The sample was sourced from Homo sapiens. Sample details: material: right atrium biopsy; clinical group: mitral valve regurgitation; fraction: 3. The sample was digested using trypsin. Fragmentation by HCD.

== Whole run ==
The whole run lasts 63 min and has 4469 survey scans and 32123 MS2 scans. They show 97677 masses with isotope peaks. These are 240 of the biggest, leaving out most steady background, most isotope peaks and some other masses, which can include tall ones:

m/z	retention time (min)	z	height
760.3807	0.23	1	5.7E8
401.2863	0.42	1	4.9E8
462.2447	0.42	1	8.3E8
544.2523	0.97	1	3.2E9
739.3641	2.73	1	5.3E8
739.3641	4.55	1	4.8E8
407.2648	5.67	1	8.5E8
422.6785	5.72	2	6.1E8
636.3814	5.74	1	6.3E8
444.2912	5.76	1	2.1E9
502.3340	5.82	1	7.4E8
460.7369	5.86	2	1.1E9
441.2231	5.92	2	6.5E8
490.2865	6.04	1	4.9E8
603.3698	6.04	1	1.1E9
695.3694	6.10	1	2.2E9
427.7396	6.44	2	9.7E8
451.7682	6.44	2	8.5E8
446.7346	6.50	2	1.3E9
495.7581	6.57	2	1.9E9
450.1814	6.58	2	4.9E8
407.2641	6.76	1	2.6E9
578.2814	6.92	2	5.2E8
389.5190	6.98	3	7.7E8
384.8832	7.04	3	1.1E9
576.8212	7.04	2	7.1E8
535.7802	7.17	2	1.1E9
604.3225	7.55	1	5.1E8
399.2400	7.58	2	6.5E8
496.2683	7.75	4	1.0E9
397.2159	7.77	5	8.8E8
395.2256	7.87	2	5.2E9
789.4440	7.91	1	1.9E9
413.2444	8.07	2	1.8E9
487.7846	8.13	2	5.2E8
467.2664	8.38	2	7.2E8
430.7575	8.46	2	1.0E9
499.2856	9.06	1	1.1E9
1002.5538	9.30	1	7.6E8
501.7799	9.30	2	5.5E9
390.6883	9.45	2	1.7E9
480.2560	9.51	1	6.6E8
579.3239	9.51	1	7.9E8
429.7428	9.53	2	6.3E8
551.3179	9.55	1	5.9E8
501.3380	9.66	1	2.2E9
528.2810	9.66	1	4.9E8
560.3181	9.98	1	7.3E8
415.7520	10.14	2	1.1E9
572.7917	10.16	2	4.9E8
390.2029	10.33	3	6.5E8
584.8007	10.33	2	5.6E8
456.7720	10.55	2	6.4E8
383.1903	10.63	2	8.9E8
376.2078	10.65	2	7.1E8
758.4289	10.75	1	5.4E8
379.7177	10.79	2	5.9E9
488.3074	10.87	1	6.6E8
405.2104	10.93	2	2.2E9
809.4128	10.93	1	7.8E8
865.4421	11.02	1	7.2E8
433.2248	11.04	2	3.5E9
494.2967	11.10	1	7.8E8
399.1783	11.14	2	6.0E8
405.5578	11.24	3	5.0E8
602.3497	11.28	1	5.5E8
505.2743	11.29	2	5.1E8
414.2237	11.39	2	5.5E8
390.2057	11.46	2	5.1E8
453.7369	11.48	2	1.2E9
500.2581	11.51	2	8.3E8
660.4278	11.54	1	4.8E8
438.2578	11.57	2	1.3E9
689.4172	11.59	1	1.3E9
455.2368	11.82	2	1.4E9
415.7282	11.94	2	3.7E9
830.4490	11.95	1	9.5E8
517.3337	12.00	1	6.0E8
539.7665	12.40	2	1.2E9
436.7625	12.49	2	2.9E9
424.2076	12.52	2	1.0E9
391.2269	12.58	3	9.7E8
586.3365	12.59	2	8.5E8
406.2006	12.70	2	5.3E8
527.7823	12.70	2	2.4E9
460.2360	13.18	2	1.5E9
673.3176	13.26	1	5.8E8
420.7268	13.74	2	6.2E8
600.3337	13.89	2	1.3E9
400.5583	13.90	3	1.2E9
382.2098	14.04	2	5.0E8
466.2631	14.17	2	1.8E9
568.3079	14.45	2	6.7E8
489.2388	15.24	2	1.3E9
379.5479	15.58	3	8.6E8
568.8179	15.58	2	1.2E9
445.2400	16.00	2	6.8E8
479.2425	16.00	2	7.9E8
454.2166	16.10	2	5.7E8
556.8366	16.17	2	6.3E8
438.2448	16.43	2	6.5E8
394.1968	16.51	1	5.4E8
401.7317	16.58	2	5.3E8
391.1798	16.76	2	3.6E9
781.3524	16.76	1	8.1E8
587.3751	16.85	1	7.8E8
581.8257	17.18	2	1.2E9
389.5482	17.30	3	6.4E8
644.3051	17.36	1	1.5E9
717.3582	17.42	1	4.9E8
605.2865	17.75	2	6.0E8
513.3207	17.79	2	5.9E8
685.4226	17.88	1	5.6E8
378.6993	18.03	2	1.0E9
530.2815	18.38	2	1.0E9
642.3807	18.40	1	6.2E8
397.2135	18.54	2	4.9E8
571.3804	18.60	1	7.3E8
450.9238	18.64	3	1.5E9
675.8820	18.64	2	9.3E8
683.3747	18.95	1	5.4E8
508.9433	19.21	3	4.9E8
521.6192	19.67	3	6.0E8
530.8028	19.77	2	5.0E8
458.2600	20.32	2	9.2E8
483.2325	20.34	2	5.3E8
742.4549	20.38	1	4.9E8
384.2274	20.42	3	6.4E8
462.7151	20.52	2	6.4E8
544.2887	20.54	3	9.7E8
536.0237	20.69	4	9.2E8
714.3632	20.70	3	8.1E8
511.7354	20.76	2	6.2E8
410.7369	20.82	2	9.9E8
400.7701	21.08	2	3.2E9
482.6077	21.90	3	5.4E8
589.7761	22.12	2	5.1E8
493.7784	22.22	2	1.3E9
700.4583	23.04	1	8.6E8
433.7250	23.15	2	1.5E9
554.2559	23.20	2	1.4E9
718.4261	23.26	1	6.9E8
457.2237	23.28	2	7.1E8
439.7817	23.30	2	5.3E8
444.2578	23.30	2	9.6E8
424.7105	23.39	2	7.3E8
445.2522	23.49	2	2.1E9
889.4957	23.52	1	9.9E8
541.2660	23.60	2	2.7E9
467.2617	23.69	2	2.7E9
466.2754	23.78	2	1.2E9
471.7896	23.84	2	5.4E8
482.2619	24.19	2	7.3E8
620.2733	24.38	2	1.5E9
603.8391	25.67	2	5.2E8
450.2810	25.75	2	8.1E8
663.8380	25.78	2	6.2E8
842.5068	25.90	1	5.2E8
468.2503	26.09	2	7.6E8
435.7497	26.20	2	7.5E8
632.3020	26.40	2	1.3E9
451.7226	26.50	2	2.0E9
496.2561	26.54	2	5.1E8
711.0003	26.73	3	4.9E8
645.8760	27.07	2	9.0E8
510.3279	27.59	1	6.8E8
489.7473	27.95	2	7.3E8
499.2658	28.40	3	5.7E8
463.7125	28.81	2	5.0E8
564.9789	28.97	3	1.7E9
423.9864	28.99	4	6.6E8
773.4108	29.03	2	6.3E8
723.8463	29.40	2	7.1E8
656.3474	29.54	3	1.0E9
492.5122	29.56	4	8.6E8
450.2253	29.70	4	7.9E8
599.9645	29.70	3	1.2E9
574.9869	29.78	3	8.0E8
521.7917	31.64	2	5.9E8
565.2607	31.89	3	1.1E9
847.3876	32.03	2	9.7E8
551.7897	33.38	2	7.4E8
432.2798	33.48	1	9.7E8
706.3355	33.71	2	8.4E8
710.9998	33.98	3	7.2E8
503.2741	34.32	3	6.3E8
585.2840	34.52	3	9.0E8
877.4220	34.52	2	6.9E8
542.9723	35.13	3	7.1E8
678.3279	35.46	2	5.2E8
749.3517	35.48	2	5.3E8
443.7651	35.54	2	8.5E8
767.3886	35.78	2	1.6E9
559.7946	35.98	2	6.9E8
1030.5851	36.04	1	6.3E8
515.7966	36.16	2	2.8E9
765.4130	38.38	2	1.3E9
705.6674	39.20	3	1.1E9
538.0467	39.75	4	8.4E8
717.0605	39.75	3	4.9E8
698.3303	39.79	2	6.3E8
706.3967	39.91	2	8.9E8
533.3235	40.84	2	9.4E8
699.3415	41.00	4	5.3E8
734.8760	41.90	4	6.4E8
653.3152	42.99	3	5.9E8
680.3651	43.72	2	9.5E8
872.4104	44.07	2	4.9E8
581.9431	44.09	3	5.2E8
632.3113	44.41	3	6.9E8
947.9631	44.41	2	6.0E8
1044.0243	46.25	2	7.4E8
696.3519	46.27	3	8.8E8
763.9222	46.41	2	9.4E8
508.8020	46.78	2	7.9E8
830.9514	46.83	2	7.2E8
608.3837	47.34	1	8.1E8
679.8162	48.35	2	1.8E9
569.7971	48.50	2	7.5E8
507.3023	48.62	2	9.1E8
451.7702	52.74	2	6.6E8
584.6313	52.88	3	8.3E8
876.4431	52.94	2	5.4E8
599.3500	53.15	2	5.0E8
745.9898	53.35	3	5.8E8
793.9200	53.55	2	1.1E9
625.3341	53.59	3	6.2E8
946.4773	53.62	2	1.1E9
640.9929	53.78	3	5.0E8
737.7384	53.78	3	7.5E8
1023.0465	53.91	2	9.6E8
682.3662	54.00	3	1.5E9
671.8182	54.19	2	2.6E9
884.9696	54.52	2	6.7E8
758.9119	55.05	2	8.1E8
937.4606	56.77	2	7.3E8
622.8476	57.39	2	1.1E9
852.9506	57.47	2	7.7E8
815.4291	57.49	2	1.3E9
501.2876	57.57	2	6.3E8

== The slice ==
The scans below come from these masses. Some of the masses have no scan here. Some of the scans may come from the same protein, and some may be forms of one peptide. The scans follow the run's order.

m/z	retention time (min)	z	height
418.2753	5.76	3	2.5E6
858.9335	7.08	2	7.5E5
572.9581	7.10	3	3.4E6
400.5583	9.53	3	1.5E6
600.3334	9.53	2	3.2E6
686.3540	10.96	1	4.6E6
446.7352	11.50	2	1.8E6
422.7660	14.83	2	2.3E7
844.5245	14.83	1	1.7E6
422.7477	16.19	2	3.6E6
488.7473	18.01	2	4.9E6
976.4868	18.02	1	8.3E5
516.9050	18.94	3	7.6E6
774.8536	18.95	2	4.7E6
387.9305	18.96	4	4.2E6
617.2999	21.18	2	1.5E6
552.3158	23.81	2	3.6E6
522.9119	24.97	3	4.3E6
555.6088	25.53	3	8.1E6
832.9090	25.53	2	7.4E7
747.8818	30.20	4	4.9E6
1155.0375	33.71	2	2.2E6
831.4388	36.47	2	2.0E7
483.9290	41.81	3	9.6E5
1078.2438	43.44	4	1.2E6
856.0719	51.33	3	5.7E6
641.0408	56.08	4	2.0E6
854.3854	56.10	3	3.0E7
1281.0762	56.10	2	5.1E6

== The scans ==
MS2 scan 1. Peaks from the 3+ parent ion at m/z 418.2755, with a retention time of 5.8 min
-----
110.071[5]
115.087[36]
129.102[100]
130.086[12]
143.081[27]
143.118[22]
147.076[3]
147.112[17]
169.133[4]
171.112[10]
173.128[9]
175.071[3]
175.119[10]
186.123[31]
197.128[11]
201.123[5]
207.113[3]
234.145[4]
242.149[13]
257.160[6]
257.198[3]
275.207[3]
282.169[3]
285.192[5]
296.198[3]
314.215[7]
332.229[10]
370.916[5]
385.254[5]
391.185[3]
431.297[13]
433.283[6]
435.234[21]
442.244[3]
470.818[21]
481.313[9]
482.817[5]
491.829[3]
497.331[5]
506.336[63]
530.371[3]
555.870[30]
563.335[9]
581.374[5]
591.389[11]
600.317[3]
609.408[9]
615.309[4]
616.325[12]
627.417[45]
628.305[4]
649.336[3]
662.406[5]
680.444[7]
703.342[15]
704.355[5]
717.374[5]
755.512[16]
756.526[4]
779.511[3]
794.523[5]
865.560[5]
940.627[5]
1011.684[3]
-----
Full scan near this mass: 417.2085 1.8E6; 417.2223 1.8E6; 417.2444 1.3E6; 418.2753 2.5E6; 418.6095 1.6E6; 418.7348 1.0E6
Best candidate: AAVAGKKPVVGKK
How sure: 99%
Protein: Large ribosomal subunit protein uL4 (RPL4, P36578)
Peak annotations: 147.11 (y1); 275.21 (y2); 332.23 (y3); 431.30 (y4); 627.42 (y6); 314.22 (y6++); 755.51 (y7); 940.63 (y9); 470.82 (y9++); 506.34 (y10++); 555.87 (y11++); 370.92 (y11+++); 591.39 (y12++); 143.08 (b2); 242.15 (b3); 129.10 (y1-H2O); 130.09 (y1-NH3); 257.20 (y2-H2O); 115.09 (a2); 143.12 (internal AV-CO); 169.13 (internal PV-CO); 171.11 (internal AV); 186.12 (internal GK); 197.13 (internal PV); 257.16 (internal AGK); 285.19 (internal VGK); 296.20 (internal PVV); 385.25 (internal AGKK); 481.31 (internal PVVGK)

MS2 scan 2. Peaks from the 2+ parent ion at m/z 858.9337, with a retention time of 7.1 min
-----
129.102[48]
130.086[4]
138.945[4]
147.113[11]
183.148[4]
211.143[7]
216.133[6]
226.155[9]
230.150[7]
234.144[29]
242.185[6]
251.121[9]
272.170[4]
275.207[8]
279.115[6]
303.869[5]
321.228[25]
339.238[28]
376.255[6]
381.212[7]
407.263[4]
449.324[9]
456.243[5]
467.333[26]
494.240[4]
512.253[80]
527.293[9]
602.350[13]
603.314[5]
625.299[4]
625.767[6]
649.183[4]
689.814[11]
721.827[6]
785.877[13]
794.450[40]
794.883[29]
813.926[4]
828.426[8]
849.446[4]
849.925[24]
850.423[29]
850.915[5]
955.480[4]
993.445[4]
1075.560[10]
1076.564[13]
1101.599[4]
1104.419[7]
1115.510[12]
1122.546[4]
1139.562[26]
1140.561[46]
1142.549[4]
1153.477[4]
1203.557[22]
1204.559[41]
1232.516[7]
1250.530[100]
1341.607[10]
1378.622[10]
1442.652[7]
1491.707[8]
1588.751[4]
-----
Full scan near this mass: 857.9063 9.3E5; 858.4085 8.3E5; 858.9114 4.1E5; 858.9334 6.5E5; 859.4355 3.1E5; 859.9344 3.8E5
Best candidate: KPLKPC[Carbamidomethyl]C[Carbamidomethyl]AC[Carbamidomethyl]PETKK
How sure: 99%
Protein: Cytochrome c oxidase copper chaperone (COX17, Q14061)
Peak annotations: 147.11 (y1); 275.21 (y2); 376.26 (y3); 602.35 (y5); 993.45 (y8); 1153.48 (y9); 1250.53 (y10); 625.77 (y10++); 1378.62 (y11); 689.81 (y11++); 1491.71 (y12); 1588.75 (y13); 794.88 (y13++); 226.16 (b2); 339.24 (b3); 467.33 (b4); 955.48 (b8); 1115.51 (b9); 1341.61 (b11); 1442.65 (b12); 721.83 (b12++); 785.88 (b13++); 129.10 (y1-H2O); 130.09 (y1-NH3); 1232.52 (y10-H2O); 321.23 (b3-H2O); 449.32 (b4-H2O); 849.93 (precursor-H2O++); 850.42 (precursor-NH3++); 183.15 (internal PL-CO); 211.14 (internal PL); 230.15 (internal TK); 242.19 (internal LK); 456.24 (internal PETK); 649.18 (internal PC[Carbamidomethyl]C[Carbamidomethyl]AC[Carbamidomethyl])

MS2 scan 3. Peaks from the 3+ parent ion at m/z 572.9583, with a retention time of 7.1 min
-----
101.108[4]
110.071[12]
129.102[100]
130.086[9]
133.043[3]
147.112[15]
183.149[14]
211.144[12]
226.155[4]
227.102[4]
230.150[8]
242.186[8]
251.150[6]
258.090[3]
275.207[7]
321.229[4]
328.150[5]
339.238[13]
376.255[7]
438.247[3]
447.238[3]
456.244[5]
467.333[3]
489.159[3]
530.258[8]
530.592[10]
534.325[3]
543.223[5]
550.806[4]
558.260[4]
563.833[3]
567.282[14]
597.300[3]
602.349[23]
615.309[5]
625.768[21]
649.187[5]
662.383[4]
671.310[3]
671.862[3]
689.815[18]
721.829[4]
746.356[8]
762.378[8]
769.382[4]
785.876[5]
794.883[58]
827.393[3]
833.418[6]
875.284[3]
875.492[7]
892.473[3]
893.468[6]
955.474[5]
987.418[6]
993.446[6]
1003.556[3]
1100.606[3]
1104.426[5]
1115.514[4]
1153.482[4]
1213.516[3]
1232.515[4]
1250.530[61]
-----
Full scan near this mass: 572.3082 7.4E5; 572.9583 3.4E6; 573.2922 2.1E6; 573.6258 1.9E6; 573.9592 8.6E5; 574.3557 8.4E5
The same neutral mass as scan 2, at another charge and at about the same time. The peaks in common include that scan's y3, y5, y8, y9, y10, y10++, y11++ and y13++.
Best candidate: KPLKPC[Carbamidomethyl]C[Carbamidomethyl]AC[Carbamidomethyl]PETKK
How sure: 99%
Protein: Cytochrome c oxidase copper chaperone (COX17, Q14061)
Peak annotations: 147.11 (y1); 275.21 (y2); 376.26 (y3); 602.35 (y5); 762.38 (y6); 833.42 (y7); 993.45 (y8); 1153.48 (y9); 1250.53 (y10); 625.77 (y10++); 689.82 (y11++); 746.36 (y12++); 794.88 (y13++); 530.26 (y13+++); 226.16 (b2); 339.24 (b3); 467.33 (b4); 955.47 (b8); 1115.51 (b9); 558.26 (b9++); 671.31 (b11++); 721.83 (b12++); 785.88 (b13++); 129.10 (y1-H2O); 130.09 (y1-NH3); 1232.52 (y10-H2O); 321.23 (b3-H2O); 101.11 (a1); 567.28 (precursor-NH3+++); 183.15 (internal PL-CO); 211.14 (internal PL); 227.10 (internal PE); 230.15 (internal TK); 242.19 (internal LK); 258.09 (internal PC[Carbamidomethyl]); 328.15 (internal PET); 456.24 (internal PETK); 489.16 (internal PC[Carbamidomethyl]C[Carbamidomethyl]A); 649.19 (internal PC[Carbamidomethyl]C[Carbamidomethyl]AC[Carbamidomethyl]); 133.04 (C(cam) immonium); 530.59 (y13+++ 13C)

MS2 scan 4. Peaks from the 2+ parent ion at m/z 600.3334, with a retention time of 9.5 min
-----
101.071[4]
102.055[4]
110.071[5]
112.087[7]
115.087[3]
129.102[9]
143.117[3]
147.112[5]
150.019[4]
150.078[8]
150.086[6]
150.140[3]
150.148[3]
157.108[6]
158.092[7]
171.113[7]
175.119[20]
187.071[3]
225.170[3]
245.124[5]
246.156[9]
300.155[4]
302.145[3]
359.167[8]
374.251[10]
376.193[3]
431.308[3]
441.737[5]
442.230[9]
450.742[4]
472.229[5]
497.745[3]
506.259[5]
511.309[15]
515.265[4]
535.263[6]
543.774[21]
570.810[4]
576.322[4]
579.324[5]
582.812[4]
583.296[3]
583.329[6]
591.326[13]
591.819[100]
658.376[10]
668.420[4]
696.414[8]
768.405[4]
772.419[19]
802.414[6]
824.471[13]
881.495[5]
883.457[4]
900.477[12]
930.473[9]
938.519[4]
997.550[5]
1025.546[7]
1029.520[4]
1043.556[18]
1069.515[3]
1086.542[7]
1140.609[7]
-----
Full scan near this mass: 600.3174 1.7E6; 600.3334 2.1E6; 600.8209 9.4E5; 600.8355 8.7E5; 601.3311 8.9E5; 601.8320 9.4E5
Best candidate: RLQGQLQGGSR
How sure: 99%
Protein: Conserved oligomeric Golgi complex subunit 5 (COG5, Q9UP83)
Peak annotations: 175.12 (y1); 376.19 (y4); 802.41 (y8); 930.47 (y9); 1043.56 (y10); 583.33 (b5); 696.41 (b6); 824.47 (b7); 881.50 (b8); 938.52 (b9); 1025.55 (b10); 157.11 (y1-H2O); 158.09 (y1-NH3); 245.12 (y2-NH3); 302.15 (y3-NH3); 359.17 (y4-NH3); 668.42 (a6); 997.55 (a10); 591.33 (precursor-H2O++); 591.82 (precursor-NH3++); 101.07 (Q immonium); 112.09 (R-NH3 immonium)

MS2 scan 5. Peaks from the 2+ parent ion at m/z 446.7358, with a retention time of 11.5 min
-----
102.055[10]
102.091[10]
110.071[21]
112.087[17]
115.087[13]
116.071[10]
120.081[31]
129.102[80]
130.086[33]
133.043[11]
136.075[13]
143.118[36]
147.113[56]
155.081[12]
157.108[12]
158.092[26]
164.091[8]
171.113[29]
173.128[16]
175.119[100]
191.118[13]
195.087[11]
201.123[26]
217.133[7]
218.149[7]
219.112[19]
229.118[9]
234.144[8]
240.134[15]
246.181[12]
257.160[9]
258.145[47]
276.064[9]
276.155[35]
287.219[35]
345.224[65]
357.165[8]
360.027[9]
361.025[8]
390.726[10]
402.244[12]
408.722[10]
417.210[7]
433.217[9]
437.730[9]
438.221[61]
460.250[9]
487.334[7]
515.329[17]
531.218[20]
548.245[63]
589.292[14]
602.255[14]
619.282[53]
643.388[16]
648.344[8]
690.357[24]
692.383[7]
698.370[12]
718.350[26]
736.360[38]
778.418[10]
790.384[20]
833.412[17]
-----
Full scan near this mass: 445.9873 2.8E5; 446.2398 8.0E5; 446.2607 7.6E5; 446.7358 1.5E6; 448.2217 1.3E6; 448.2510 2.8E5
Best candidate: RFQ[Deamidated]DAVR
How sure: 99%
Protein: ATP-dependent 6-phosphofructokinase, platelet type (PFKP, Q01813)
Peak annotations: 175.12 (y1); 345.22 (y3); 460.25 (y4); 589.29 (y5); 736.36 (y6); 433.22 (b3); 548.25 (b4); 619.28 (b5); 718.35 (b6); 157.11 (y1-H2O); 158.09 (y1-NH3); 257.16 (y2-NH3); 531.22 (b4-NH3); 602.26 (b5-NH3); 690.36 (a6); 437.73 (precursor-H2O++); 438.22 (precursor-NH3++); 112.09 (R-NH3 immonium); 120.08 (F immonium)

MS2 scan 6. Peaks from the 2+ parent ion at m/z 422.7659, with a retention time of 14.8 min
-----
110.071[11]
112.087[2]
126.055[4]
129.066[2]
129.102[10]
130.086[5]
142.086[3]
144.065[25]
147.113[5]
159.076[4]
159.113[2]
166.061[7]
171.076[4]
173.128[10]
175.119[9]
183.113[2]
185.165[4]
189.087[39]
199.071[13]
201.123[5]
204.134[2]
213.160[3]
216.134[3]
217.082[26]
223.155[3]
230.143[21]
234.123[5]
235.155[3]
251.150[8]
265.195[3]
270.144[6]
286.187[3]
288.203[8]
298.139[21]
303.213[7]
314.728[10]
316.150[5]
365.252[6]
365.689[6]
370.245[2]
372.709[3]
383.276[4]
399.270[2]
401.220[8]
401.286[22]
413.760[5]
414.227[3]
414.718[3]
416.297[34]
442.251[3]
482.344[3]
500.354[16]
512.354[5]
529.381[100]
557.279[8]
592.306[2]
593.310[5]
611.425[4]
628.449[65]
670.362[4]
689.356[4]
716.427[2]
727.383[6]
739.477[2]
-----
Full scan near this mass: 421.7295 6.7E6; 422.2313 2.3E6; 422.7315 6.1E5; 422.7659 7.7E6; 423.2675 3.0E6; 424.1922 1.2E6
Best candidate: DTVLLRK
How sure: 99%
Protein: Dipeptidyl peptidase 3 (DPP3, Q9NY33)
Peak annotations: 147.11 (y1); 303.21 (y2); 416.30 (y3); 529.38 (y4); 265.20 (y4++); 628.45 (y5); 314.73 (y5++); 365.25 (y6++); 217.08 (b2); 316.15 (b3); 129.10 (y1-H2O); 130.09 (y1-NH3); 286.19 (y2-NH3); 399.27 (y3-NH3); 512.35 (y4-NH3); 611.43 (y5-NH3); 199.07 (b2-H2O); 298.14 (b3-H2O); 189.09 (a2); 413.76 (precursor-H2O++); 173.13 (internal TV-CO); 183.11 (internal TV-H2O); 185.17 (internal VL-CO); 201.12 (internal TV); 213.16 (internal VL); 383.28 (internal LLR); 482.34 (internal VLLR); 112.09 (R-NH3 immonium)

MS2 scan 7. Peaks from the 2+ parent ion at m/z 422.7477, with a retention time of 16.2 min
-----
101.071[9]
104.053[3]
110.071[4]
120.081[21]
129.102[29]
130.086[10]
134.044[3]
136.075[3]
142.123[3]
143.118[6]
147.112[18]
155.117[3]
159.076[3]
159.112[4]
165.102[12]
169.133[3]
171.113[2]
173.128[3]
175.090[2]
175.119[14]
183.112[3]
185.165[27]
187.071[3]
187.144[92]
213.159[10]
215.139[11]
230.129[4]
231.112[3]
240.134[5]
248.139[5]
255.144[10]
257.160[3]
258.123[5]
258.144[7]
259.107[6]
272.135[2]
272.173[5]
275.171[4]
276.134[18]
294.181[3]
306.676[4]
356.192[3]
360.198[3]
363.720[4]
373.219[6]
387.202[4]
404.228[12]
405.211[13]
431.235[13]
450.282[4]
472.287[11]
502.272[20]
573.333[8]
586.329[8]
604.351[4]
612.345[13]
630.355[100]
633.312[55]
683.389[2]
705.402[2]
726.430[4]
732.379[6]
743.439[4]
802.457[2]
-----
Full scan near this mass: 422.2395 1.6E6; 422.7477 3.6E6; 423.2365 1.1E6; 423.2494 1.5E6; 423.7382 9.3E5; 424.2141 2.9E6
Best candidate: TLGTVTPR
How sure: 99%
Protein: Cyclin-dependent kinase 2-interacting protein (CINP, Q9BW66)
Peak annotations: 175.12 (y1); 272.17 (y2); 373.22 (y3); 472.29 (y4); 630.36 (y6); 743.44 (y7); 215.14 (b2); 255.14 (y2-NH3); 356.19 (y3-NH3); 612.35 (y6-H2O); 306.68 (y6-H2O++); 187.14 (a2); 143.12 (internal LG-CO); 159.08 (internal GT); 171.11 (internal LG); 240.13 (internal GTV-H2O); 258.14 (internal GTV)

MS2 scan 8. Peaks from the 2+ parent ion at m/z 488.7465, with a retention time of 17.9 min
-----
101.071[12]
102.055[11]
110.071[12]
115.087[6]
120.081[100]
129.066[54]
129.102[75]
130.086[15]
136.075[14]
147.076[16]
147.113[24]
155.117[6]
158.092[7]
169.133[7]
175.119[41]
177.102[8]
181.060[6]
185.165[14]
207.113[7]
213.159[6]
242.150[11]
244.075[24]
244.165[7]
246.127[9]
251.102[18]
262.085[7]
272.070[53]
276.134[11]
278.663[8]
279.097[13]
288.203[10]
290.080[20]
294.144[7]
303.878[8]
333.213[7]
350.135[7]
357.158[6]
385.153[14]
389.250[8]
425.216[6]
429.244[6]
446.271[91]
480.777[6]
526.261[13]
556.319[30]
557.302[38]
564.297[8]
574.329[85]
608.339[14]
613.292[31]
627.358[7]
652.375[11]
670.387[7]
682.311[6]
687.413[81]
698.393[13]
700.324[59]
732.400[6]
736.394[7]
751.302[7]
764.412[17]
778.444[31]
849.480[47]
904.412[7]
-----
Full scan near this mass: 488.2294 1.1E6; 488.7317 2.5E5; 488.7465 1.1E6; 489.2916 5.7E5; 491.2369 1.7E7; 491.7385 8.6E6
Best candidate: EC[Carbamidomethyl]LQGTIR
How sure: 99%
Protein: RanBP-type and C3HC4-type zinc finger-containing protein 1 (RBCK1, Q9BYM8)
Peak annotations: 175.12 (y1); 288.20 (y2); 389.25 (y3); 446.27 (y4); 574.33 (y5); 687.41 (y6); 290.08 (b2); 158.09 (y1-NH3); 429.24 (y4-NH3); 556.32 (y5-H2O); 557.30 (y5-NH3); 278.66 (y5-H2O++); 670.39 (y6-NH3); 272.07 (b2-H2O); 385.15 (b3-H2O); 102.06 (a1); 262.09 (a2); 101.07 (Q immonium)

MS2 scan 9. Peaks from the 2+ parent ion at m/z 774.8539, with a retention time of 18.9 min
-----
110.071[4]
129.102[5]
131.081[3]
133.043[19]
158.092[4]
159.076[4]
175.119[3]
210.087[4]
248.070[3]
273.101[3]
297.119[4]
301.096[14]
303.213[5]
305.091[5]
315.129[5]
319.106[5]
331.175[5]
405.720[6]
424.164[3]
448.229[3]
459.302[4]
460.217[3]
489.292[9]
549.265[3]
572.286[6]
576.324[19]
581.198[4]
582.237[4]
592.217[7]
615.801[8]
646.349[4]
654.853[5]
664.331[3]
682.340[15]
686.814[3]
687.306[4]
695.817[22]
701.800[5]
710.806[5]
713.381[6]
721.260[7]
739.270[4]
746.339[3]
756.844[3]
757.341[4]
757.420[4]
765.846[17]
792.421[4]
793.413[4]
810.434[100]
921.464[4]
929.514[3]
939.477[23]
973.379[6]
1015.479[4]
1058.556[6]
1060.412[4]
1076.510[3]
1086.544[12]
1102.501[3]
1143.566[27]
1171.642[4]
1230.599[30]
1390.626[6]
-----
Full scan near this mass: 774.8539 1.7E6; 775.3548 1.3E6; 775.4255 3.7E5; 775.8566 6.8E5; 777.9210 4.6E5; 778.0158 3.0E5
Best candidate: GTC[Carbamidomethyl]SGFEPHSWRK
How sure: 99%
Protein: LIM and cysteine-rich domains protein 1 (LMCD1, Q9NZU5)
Peak annotations: 303.21 (y2); 489.29 (y3); 576.32 (y4); 713.38 (y5); 810.43 (y6); 405.72 (y6++); 939.48 (y7); 1086.54 (y8); 1143.57 (y9); 572.29 (y9++); 1230.60 (y10); 615.80 (y10++); 1390.63 (y11); 695.82 (y11++); 746.34 (y12++); 159.08 (b2); 319.11 (b3); 739.27 (b7); 973.38 (b9); 1060.41 (b10); 701.80 (b12++); 129.10 (y1-H2O); 792.42 (y6-H2O); 793.41 (y6-NH3); 921.46 (y7-H2O); 686.81 (y11-H2O++); 687.31 (y11-NH3++); 301.10 (b3-H2O); 592.22 (b6-H2O); 721.26 (b7-H2O); 131.08 (a2); 765.85 (precursor-H2O++); 248.07 (internal C[Carbamidomethyl]S); 305.09 (internal C[Carbamidomethyl]SG); 664.33 (internal PHSWR); 110.07 (H immonium); 133.04 (C(cam) immonium)

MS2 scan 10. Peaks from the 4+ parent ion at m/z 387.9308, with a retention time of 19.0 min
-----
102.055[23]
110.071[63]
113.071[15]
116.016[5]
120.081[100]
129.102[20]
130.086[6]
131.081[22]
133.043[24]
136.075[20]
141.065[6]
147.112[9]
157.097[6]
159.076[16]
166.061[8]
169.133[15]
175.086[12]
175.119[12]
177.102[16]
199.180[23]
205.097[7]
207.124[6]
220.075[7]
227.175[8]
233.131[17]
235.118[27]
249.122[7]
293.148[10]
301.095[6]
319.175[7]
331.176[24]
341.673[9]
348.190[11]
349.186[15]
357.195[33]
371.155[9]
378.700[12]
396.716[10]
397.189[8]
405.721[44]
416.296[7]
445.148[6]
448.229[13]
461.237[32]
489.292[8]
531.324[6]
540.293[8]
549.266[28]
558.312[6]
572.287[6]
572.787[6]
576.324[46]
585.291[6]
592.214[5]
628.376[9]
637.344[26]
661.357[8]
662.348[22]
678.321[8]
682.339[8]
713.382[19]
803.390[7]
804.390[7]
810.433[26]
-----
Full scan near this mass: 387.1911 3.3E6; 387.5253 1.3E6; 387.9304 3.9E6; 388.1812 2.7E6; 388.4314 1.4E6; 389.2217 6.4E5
The same neutral mass as scan 9, in a different charge state and at about the same time. Shared peaks include scan 9's b2, y3, y4, y5, y6, y6++ and y9++.
Best candidate: GTC[Carbamidomethyl]SGFEPHSWRK
How sure: 99%
Protein: LIM and cysteine-rich domains protein 1 (LMCD1, Q9NZU5)
Peak annotations: 147.11 (y1); 489.29 (y3); 576.32 (y4); 713.38 (y5); 357.20 (y5++); 810.43 (y6); 405.72 (y6++); 572.29 (y9++); 159.08 (b2); 129.10 (y1-H2O); 130.09 (y1-NH3); 558.31 (y4-H2O); 348.19 (y5-H2O++); 396.72 (y6-H2O++); 461.24 (y7-H2O++); 141.07 (b2-H2O); 301.10 (b3-H2O); 445.15 (b5-H2O); 592.21 (b6-H2O); 131.08 (a2); 177.10 (internal GF-CO); 205.10 (internal GF); 207.12 (internal PH-CO); 235.12 (internal PH); 102.06 (E immonium); 110.07 (H immonium); 120.08 (F immonium); 133.04 (C(cam) immonium); 572.79 (y9++ 13C)

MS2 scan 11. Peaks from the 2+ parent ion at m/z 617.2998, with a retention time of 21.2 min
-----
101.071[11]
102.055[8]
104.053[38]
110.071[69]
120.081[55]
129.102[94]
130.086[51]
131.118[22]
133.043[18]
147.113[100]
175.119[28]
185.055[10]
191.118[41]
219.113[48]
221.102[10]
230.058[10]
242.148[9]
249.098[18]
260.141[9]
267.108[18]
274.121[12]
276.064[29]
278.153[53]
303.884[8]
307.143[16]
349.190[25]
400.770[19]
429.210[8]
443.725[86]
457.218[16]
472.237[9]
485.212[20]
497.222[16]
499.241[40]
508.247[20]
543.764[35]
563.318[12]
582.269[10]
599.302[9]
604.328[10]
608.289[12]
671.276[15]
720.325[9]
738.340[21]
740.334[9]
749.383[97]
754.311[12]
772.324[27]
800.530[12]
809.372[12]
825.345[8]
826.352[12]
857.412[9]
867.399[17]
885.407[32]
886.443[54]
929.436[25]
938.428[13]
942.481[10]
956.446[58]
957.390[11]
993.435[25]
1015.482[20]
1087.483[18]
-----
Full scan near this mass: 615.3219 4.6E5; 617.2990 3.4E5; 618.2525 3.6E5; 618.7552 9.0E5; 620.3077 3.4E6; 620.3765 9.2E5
Best candidate: FAEHGETLAMK
How sure: 99%
Protein: N-alpha-acetyltransferase 15, NatA auxiliary subunit (NAA15, Q9BXJ9) (or a close relative)
Peak annotations: 147.11 (y1); 278.15 (y2); 349.19 (y3); 563.32 (y5); 749.38 (y7); 886.44 (y8); 443.73 (y8++); 1015.48 (y9); 508.25 (y9++); 543.76 (y10++); 219.11 (b2); 485.21 (b4); 671.28 (b6); 772.32 (b7); 885.41 (b8); 956.45 (b9); 1087.48 (b10); 129.10 (y1-H2O); 130.09 (y1-NH3); 260.14 (y2-H2O); 499.24 (y9-H2O++); 754.31 (b7-H2O); 867.40 (b8-H2O); 938.43 (b9-H2O); 191.12 (a2); 457.22 (a4); 857.41 (a8); 608.29 (precursor-H2O++); 249.10 (internal EH-H2O); 267.11 (internal EH); 102.06 (E immonium); 104.05 (M immonium); 110.07 (H immonium); 120.08 (F immonium)

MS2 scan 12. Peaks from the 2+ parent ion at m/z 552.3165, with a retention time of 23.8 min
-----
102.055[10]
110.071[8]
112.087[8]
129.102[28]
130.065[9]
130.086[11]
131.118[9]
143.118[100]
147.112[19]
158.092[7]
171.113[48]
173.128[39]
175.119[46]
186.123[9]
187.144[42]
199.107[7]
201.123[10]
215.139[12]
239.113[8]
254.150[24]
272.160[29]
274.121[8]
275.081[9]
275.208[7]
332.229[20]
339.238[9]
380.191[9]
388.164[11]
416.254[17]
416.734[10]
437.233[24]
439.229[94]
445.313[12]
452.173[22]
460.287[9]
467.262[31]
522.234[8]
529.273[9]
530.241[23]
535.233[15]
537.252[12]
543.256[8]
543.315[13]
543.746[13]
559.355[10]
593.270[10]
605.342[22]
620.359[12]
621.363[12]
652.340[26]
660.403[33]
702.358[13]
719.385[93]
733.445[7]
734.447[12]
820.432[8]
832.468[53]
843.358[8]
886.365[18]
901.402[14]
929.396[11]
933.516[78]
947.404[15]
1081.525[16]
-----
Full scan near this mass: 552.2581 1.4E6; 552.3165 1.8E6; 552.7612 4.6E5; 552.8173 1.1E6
Best candidate: GLTLNC[Carbamidomethyl]LGKK
How sure: 99%
Protein: N-alpha-acetyltransferase 15, NatA auxiliary subunit (NAA15, Q9BXJ9) (or a close relative)
Peak annotations: 147.11 (y1); 275.21 (y2); 332.23 (y3); 445.31 (y4); 605.34 (y5); 719.39 (y6); 832.47 (y7); 416.73 (y7++); 933.52 (y8); 467.26 (y8++); 171.11 (b2); 272.16 (b3); 129.10 (y1-H2O); 130.09 (y1-NH3); 702.36 (y6-NH3); 254.15 (b3-H2O); 143.12 (a2); 186.12 (internal GK); 187.14 (internal LT-CO); 215.14 (internal LT); 274.12 (internal C[Carbamidomethyl]L); 275.08 (internal NC[Carbamidomethyl]); 388.16 (internal LNC[Carbamidomethyl])

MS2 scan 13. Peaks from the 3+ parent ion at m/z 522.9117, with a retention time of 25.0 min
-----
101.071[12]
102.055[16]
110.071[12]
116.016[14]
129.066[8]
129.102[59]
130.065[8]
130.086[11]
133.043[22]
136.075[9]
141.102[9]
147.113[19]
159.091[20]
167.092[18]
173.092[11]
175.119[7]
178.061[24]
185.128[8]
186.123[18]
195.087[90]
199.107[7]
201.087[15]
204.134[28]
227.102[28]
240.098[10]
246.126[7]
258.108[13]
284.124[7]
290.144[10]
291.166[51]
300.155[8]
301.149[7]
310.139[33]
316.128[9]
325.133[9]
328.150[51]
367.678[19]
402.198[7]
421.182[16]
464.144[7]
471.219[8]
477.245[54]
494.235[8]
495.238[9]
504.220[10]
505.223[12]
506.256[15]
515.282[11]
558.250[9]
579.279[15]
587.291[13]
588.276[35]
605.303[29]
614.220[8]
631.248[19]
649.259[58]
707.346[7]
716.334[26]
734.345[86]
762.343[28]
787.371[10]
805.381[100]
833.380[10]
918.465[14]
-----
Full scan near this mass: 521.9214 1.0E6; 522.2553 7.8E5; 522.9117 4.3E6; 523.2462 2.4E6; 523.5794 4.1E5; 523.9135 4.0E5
Best candidate: GKDTSC[Carbamidomethyl]LAEQWSGK
How sure: 99%
Protein: Protein canopy homolog 3 (CNPY3, Q9BT09)
Peak annotations: 147.11 (y1); 204.13 (y2); 291.17 (y3); 477.25 (y4); 605.30 (y5); 734.35 (y6); 367.68 (y6++); 805.38 (y7); 918.47 (y8); 186.12 (b2); 301.15 (b3); 402.20 (b4); 649.26 (b6); 325.13 (b6++); 762.34 (b7); 833.38 (b8); 129.10 (y1-H2O); 130.09 (y1-NH3); 587.29 (y5-H2O); 588.28 (y5-NH3); 716.33 (y6-H2O); 787.37 (y7-H2O); 284.12 (b3-NH3); 471.22 (b5-H2O); 631.25 (b6-H2O); 316.13 (b6-H2O++); 173.09 (internal AE-CO); 185.13 (internal LA); 201.09 (internal AE); 240.10 (internal EQ-H2O); 258.11 (internal EQ); 464.14 (internal DTSC[Carbamidomethyl]); 101.07 (Q immonium); 102.06 (E immonium); 133.04 (C(cam) immonium); 159.09 (W immonium)

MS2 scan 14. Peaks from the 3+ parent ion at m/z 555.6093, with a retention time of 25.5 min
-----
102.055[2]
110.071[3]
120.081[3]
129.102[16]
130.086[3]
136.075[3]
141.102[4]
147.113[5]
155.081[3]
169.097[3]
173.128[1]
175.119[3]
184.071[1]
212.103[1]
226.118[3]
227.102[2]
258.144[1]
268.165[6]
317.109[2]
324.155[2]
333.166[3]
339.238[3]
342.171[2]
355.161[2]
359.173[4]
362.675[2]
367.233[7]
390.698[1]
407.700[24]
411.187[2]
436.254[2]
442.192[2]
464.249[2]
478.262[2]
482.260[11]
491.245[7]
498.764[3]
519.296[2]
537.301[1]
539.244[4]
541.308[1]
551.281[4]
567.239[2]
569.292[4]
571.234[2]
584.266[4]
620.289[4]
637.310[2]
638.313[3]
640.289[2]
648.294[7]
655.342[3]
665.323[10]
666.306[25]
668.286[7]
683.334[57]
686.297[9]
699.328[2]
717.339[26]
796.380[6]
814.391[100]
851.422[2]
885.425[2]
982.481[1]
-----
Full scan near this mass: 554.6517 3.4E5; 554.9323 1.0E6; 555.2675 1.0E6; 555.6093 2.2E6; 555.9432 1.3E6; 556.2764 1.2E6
Best candidate: PGLVDSNPAPPESQEK
How sure: 99%
Protein: Cytochrome c oxidase copper chaperone (COX17, Q14061)
Peak annotations: 147.11 (y1); 491.25 (y4); 620.29 (y5); 717.34 (y6); 359.17 (y6++); 814.39 (y7); 407.70 (y7++); 885.43 (y8); 982.48 (y9); 699.33 (y13++); 155.08 (b2); 268.17 (b3); 367.23 (b4); 482.26 (b5); 569.29 (b6); 683.33 (b7); 851.42 (b9); 129.10 (y1-H2O); 130.09 (y1-NH3); 258.14 (y2-H2O); 796.38 (y7-H2O); 464.25 (b5-H2O); 551.28 (b6-H2O); 665.32 (b7-H2O); 666.31 (b7-NH3); 339.24 (a4); 655.34 (a7); 141.10 (internal PA-CO); 169.10 (internal PA); 212.10 (internal NP); 227.10 (internal PE); 317.11 (internal DSN); 324.16 (internal PPE); 411.19 (internal PPES); 442.19 (internal PESQ); 539.24 (internal PPESQ); 571.23 (internal PESQE); 668.29 (internal PPESQE); 102.06 (E immonium)

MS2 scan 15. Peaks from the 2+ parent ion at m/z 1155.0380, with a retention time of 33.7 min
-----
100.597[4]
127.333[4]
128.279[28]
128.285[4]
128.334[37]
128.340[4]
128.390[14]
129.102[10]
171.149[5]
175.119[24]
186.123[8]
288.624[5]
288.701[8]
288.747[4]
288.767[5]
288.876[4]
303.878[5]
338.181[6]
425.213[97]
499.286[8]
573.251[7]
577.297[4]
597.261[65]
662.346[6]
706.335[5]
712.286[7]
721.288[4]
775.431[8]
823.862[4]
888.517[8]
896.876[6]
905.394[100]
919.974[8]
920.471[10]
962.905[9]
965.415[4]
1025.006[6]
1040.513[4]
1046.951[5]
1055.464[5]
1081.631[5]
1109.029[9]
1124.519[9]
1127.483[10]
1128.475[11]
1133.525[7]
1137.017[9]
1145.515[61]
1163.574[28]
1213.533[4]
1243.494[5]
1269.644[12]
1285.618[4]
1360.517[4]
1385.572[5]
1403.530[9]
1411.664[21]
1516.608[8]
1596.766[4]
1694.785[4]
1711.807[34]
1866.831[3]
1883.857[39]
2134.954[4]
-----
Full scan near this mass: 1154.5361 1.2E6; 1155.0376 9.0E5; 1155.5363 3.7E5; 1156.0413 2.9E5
Best candidate: VVGKDYLLC[Carbamidomethyl]DYNRDGDSYR at M+1
How sure: 99%
Protein: F-actin-capping protein subunit beta (CAPZB, P47756)
Peak annotations: 175.12 (y1); 338.18 (y2); 425.21 (y3); 597.26 (y5); 712.29 (y6); 573.25 (y9++); 823.86 (y13++); 905.39 (y14++); 962.91 (y15++); 1055.46 (y17++); 499.29 (b5); 662.35 (b6); 775.43 (b7); 888.52 (b8); 1163.57 (b10); 1596.77 (b13); 1711.81 (b14); 1883.86 (b16); 1127.48 (y9-H2O); 1128.48 (y9-NH3); 1243.49 (y10-NH3); 1403.53 (y11-NH3); 1516.61 (y12-NH3); 896.88 (y14-NH3++); 1046.95 (y17-NH3++); 1694.79 (b14-NH3); 1866.83 (b16-NH3); 171.15 (a2); 186.12 (internal GK)

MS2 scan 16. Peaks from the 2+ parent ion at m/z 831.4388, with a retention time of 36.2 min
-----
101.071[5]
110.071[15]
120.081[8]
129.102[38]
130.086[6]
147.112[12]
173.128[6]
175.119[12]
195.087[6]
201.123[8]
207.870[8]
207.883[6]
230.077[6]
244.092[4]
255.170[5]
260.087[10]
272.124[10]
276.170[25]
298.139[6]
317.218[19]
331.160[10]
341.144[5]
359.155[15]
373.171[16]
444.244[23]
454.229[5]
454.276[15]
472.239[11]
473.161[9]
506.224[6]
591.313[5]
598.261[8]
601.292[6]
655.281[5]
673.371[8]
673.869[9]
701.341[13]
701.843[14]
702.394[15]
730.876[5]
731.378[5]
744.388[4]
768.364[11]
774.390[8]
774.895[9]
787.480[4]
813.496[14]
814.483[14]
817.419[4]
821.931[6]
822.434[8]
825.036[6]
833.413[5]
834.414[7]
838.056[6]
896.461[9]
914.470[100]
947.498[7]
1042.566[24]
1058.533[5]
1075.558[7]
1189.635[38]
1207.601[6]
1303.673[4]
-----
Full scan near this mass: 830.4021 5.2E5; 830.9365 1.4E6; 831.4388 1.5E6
Best candidate: no peptide assigned

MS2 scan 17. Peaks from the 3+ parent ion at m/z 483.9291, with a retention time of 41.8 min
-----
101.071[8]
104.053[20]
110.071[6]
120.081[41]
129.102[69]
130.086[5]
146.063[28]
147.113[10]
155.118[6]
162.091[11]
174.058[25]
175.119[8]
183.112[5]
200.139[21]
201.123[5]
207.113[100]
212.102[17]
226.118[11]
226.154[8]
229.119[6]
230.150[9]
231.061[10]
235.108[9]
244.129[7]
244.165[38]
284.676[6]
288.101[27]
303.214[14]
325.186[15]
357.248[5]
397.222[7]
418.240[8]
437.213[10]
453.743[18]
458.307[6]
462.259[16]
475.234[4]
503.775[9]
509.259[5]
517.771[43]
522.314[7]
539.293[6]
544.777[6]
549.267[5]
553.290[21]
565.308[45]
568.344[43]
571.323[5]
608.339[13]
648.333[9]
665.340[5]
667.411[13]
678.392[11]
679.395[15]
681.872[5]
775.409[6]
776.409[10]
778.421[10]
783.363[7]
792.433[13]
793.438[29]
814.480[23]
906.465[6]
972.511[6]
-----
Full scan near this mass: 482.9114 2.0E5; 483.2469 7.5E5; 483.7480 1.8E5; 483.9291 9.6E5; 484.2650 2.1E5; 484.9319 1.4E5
Best candidate: SFGDTKFVPNLPK
How sure: 99%
Protein: Dipeptidyl peptidase 3 (DPP3, Q9NY33)
Peak annotations: 147.11 (y1); 244.17 (y2); 357.25 (y3); 568.34 (y5); 284.68 (y5++); 667.41 (y6); 814.48 (y7); 522.31 (y9++); 608.34 (y11++); 681.87 (y12++); 235.11 (b2); 783.36 (b7); 129.10 (y1-H2O); 130.09 (y1-NH3); 226.15 (y2-H2O); 207.11 (a2); 325.19 (internal PNL); 120.08 (F immonium)

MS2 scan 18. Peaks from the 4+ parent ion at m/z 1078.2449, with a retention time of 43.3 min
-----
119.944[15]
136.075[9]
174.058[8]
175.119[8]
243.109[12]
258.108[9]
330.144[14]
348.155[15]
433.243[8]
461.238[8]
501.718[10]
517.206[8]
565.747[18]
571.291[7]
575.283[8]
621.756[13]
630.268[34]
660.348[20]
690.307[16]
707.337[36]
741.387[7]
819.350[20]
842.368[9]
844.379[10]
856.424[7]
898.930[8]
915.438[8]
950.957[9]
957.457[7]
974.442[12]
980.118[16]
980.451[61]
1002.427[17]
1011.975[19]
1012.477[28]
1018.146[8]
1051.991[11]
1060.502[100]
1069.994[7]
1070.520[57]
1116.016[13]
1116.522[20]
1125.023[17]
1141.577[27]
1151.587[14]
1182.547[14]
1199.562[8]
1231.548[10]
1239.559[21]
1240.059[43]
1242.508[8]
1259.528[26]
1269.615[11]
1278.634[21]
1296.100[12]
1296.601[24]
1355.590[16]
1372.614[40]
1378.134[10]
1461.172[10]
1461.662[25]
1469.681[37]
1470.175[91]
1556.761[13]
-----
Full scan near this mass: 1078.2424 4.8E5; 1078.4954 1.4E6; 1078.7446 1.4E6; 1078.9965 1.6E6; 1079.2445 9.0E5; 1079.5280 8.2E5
Best candidate: [Acetyl]-MNQTDKNQQEIPSYLNDEPPEGSMKDHPQQQPGMLSR
How sure: 99%
Protein: Transmembrane protein 263 (TMEM263, Q8WUH6)
Peak annotations: 175.12 (y1); 660.35 (y6); 1141.58 (y10); 571.29 (y10++); 1278.63 (y11); 898.93 (y16++); 1011.98 (y18++); 1060.50 (y19++); 707.34 (y19+++); 1125.02 (y20++); 1239.56 (y22++); 1296.10 (y23++); 980.12 (y26+++); 174.06 (b1); 517.21 (b4); 1002.43 (b8); 501.72 (b8++); 565.75 (b9++); 1259.53 (b10); 630.27 (b10++); 1372.61 (b11); 1051.99 (y19-NH3++); 1116.02 (y20-H2O++); 1461.17 (y26-NH3++); 1242.51 (b10-NH3); 621.76 (b10-NH3++); 1355.59 (b11-NH3); 243.11 (internal NQ); 258.11 (internal QE); 330.14 (internal PSY-H2O); 348.16 (internal PSY); 461.24 (internal IPSY); 575.28 (internal PSYLN); 690.31 (internal PSYLND); 136.08 (Y immonium); 1012.48 (y18++ 13C); 1116.52 (y20-H2O++ 13C); 1240.06 (y22++ 13C); 1296.60 (y23++ 13C); 1461.66 (y26-NH3++ 13C)

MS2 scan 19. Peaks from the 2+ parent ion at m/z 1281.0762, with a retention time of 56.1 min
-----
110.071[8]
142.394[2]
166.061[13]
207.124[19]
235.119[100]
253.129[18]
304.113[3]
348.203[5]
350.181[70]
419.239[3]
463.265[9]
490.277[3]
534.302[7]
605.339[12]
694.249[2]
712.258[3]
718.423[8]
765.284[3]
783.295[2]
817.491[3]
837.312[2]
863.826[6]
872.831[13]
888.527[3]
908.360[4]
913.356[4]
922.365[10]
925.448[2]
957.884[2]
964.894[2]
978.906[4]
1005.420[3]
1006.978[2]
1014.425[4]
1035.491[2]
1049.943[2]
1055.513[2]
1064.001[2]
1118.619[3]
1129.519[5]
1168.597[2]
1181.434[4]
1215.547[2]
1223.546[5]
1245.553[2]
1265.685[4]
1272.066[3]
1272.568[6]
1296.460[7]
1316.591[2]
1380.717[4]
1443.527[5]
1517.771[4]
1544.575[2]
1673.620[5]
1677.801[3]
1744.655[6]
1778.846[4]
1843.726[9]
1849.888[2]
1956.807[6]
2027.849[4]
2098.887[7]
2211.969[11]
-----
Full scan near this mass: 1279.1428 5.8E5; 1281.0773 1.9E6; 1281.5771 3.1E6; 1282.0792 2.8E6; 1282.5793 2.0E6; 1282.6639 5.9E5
Best candidate: TSDMGGYATC[Carbamidomethyl]HDFTEAVIAALPHP
How sure: 99%
Protein: Isoform A of Isocitrate dehydrogenase [NAD] subunit beta, mitochondrial (IDH3B, O43837-2)
Peak annotations: 253.13 (y2); 350.18 (y3); 463.27 (y4); 534.30 (y5); 605.34 (y6); 718.42 (y7); 817.49 (y8); 888.53 (y9); 1118.62 (y11); 1265.69 (y12); 1380.72 (y13); 1517.77 (y14); 1677.80 (y15); 1778.85 (y16); 1849.89 (y17); 925.45 (y17++); 1006.98 (y18++); 1035.49 (y19++); 1064.00 (y20++); 1129.52 (y21++); 304.11 (b3); 712.26 (b7); 783.30 (b8); 1181.43 (b11); 1296.46 (b12); 1443.53 (b13); 1544.58 (b14); 1673.62 (b15); 837.31 (b15++); 1744.66 (b16); 872.83 (b16++); 1843.73 (b17); 922.37 (b17++); 1956.81 (b18); 978.91 (b18++); 2027.85 (b19); 1014.43 (b19++); 2098.89 (b20); 1049.94 (b20++); 2211.97 (b21); 1223.55 (b23++); 235.12 (y2-H2O); 694.25 (b7-H2O); 765.28 (b8-H2O); 863.83 (b16-H2O++); 913.36 (b17-H2O++); 1005.42 (b19-H2O++); 1272.07 (precursor-H2O++); 1272.57 (precursor-NH3++); 348.20 (internal LPH); 419.24 (internal ALPH); 110.07 (H immonium)

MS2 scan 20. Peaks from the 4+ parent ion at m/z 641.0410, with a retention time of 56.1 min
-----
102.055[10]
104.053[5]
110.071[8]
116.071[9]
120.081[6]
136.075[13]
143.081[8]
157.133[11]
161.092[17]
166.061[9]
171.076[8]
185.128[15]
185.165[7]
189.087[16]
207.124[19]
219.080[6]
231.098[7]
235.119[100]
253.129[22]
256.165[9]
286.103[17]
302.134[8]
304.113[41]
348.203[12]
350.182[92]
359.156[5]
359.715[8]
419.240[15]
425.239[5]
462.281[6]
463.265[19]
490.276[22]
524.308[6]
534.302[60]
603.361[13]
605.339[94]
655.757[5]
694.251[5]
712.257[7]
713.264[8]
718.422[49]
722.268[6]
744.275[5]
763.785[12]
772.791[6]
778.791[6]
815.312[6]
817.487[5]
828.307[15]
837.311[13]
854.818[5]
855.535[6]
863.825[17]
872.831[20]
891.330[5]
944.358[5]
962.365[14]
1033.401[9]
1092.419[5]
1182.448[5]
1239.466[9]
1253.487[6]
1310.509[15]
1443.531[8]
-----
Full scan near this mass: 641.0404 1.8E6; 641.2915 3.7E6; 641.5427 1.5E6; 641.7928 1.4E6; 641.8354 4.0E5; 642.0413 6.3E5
The same neutral mass as scan 19, at another charge and at about the same time. The peaks in common include that scan's b16++, y2, y3, y4, y5, y6, y7 and y8.
Best candidate: TSDMGGYATC[Carbamidomethyl]HDFTEAVIAALPHP
How sure: 99%
Protein: Isoform A of Isocitrate dehydrogenase [NAD] subunit beta, mitochondrial (IDH3B, O43837-2)
Peak annotations: 116.07 (y1); 253.13 (y2); 350.18 (y3); 463.27 (y4); 534.30 (y5); 605.34 (y6); 718.42 (y7); 359.72 (y7++); 817.49 (y8); 189.09 (b2); 304.11 (b3); 712.26 (b7); 1443.53 (b13); 722.27 (b13++); 772.79 (b14++); 837.31 (b15++); 872.83 (b16++); 235.12 (y2-H2O); 171.08 (b2-H2O); 286.10 (b3-H2O); 694.25 (b7-H2O); 713.26 (b13-H2O++); 763.79 (b14-H2O++); 828.31 (b15-H2O++); 863.83 (b16-H2O++); 161.09 (a2); 143.08 (internal AA); 157.13 (internal IA-CO); 185.13 (internal IA); 231.10 (internal TE); 256.17 (internal IAA); 302.13 (internal TEA); 348.20 (internal LPH); 419.24 (internal ALPH); 102.06 (E immonium); 104.05 (M immonium); 110.07 (H immonium); 120.08 (F immonium); 136.08 (Y immonium)

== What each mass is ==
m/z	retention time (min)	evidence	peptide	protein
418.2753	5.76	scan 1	AAVAGKKPVVGKK	RPL4
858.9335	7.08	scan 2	KPLKPC[Carbamidomethyl]C[Carbamidomethyl]AC[Carbamidomethyl]PETKK	COX17
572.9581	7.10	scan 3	KPLKPC[Carbamidomethyl]C[Carbamidomethyl]AC[Carbamidomethyl]PETKK	COX17
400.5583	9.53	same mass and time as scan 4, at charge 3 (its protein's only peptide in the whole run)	RLQGQLQGGSR	COG5 (rests on one peptide)
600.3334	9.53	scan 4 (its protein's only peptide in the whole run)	RLQGQLQGGSR	COG5 (rests on one peptide)
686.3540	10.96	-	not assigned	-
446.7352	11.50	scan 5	RFQ[Deamidated]DAVR	PFKP
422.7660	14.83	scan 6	DTVLLRK	DPP3
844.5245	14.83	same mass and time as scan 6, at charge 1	DTVLLRK	DPP3
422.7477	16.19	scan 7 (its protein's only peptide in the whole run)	TLGTVTPR	CINP (rests on one peptide)
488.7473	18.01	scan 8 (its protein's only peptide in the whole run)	EC[Carbamidomethyl]LQGTIR	RBCK1 (rests on one peptide)
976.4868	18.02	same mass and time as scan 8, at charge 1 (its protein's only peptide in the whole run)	EC[Carbamidomethyl]LQGTIR	RBCK1 (rests on one peptide)
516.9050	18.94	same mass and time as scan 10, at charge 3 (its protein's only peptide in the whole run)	GTC[Carbamidomethyl]SGFEPHSWRK	LMCD1 (rests on one peptide)
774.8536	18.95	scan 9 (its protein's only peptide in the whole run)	GTC[Carbamidomethyl]SGFEPHSWRK	LMCD1 (rests on one peptide)
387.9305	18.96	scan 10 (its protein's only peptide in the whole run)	GTC[Carbamidomethyl]SGFEPHSWRK	LMCD1 (rests on one peptide)
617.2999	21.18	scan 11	FAEHGETLAMK	NAA15 (or a close relative)
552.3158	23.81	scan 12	GLTLNC[Carbamidomethyl]LGKK	NAA15 (or a close relative)
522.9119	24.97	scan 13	GKDTSC[Carbamidomethyl]LAEQWSGK	CNPY3
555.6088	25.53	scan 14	PGLVDSNPAPPESQEK	COX17
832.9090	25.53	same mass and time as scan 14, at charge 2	PGLVDSNPAPPESQEK	COX17
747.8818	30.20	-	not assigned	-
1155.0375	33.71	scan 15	VVGKDYLLC[Carbamidomethyl]DYNRDGDSYR at M+1	CAPZB
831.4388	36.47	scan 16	not assigned	-
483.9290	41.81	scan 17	SFGDTKFVPNLPK	DPP3
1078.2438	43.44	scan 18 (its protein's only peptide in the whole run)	[Acetyl]-MNQTDKNQQEIPSYLNDEPPEGSMKDHPQQQPGMLSR	TMEM263 (rests on one peptide)
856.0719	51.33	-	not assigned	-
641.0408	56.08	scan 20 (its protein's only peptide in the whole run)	TSDMGGYATC[Carbamidomethyl]HDFTEAVIAALPHP	IDH3B (rests on one peptide)
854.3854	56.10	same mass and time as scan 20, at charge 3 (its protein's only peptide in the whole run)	TSDMGGYATC[Carbamidomethyl]HDFTEAVIAALPHP	IDH3B (rests on one peptide)
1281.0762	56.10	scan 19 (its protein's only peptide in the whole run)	TSDMGGYATC[Carbamidomethyl]HDFTEAVIAALPHP	IDH3B (rests on one peptide)

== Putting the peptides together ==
- Scans 2, 3 and 14: 2 peptides of Cytochrome c oxidase copper chaperone (COX17, Q14061). These scans cover residues 2-31 of its 63 residues.
- Scans 6 and 17: 2 peptides of Dipeptidyl peptidase 3 (DPP3, Q9NY33). These scans cover residues 108-120 and 660-666 of its 737 residues.
- Scans 11 and 12: 2 peptides of N-alpha-acetyltransferase 15, NatA auxiliary subunit (NAA15, Q9BXJ9). These scans cover residues 42-62 of its 866 residues. Each could also come from a close relative.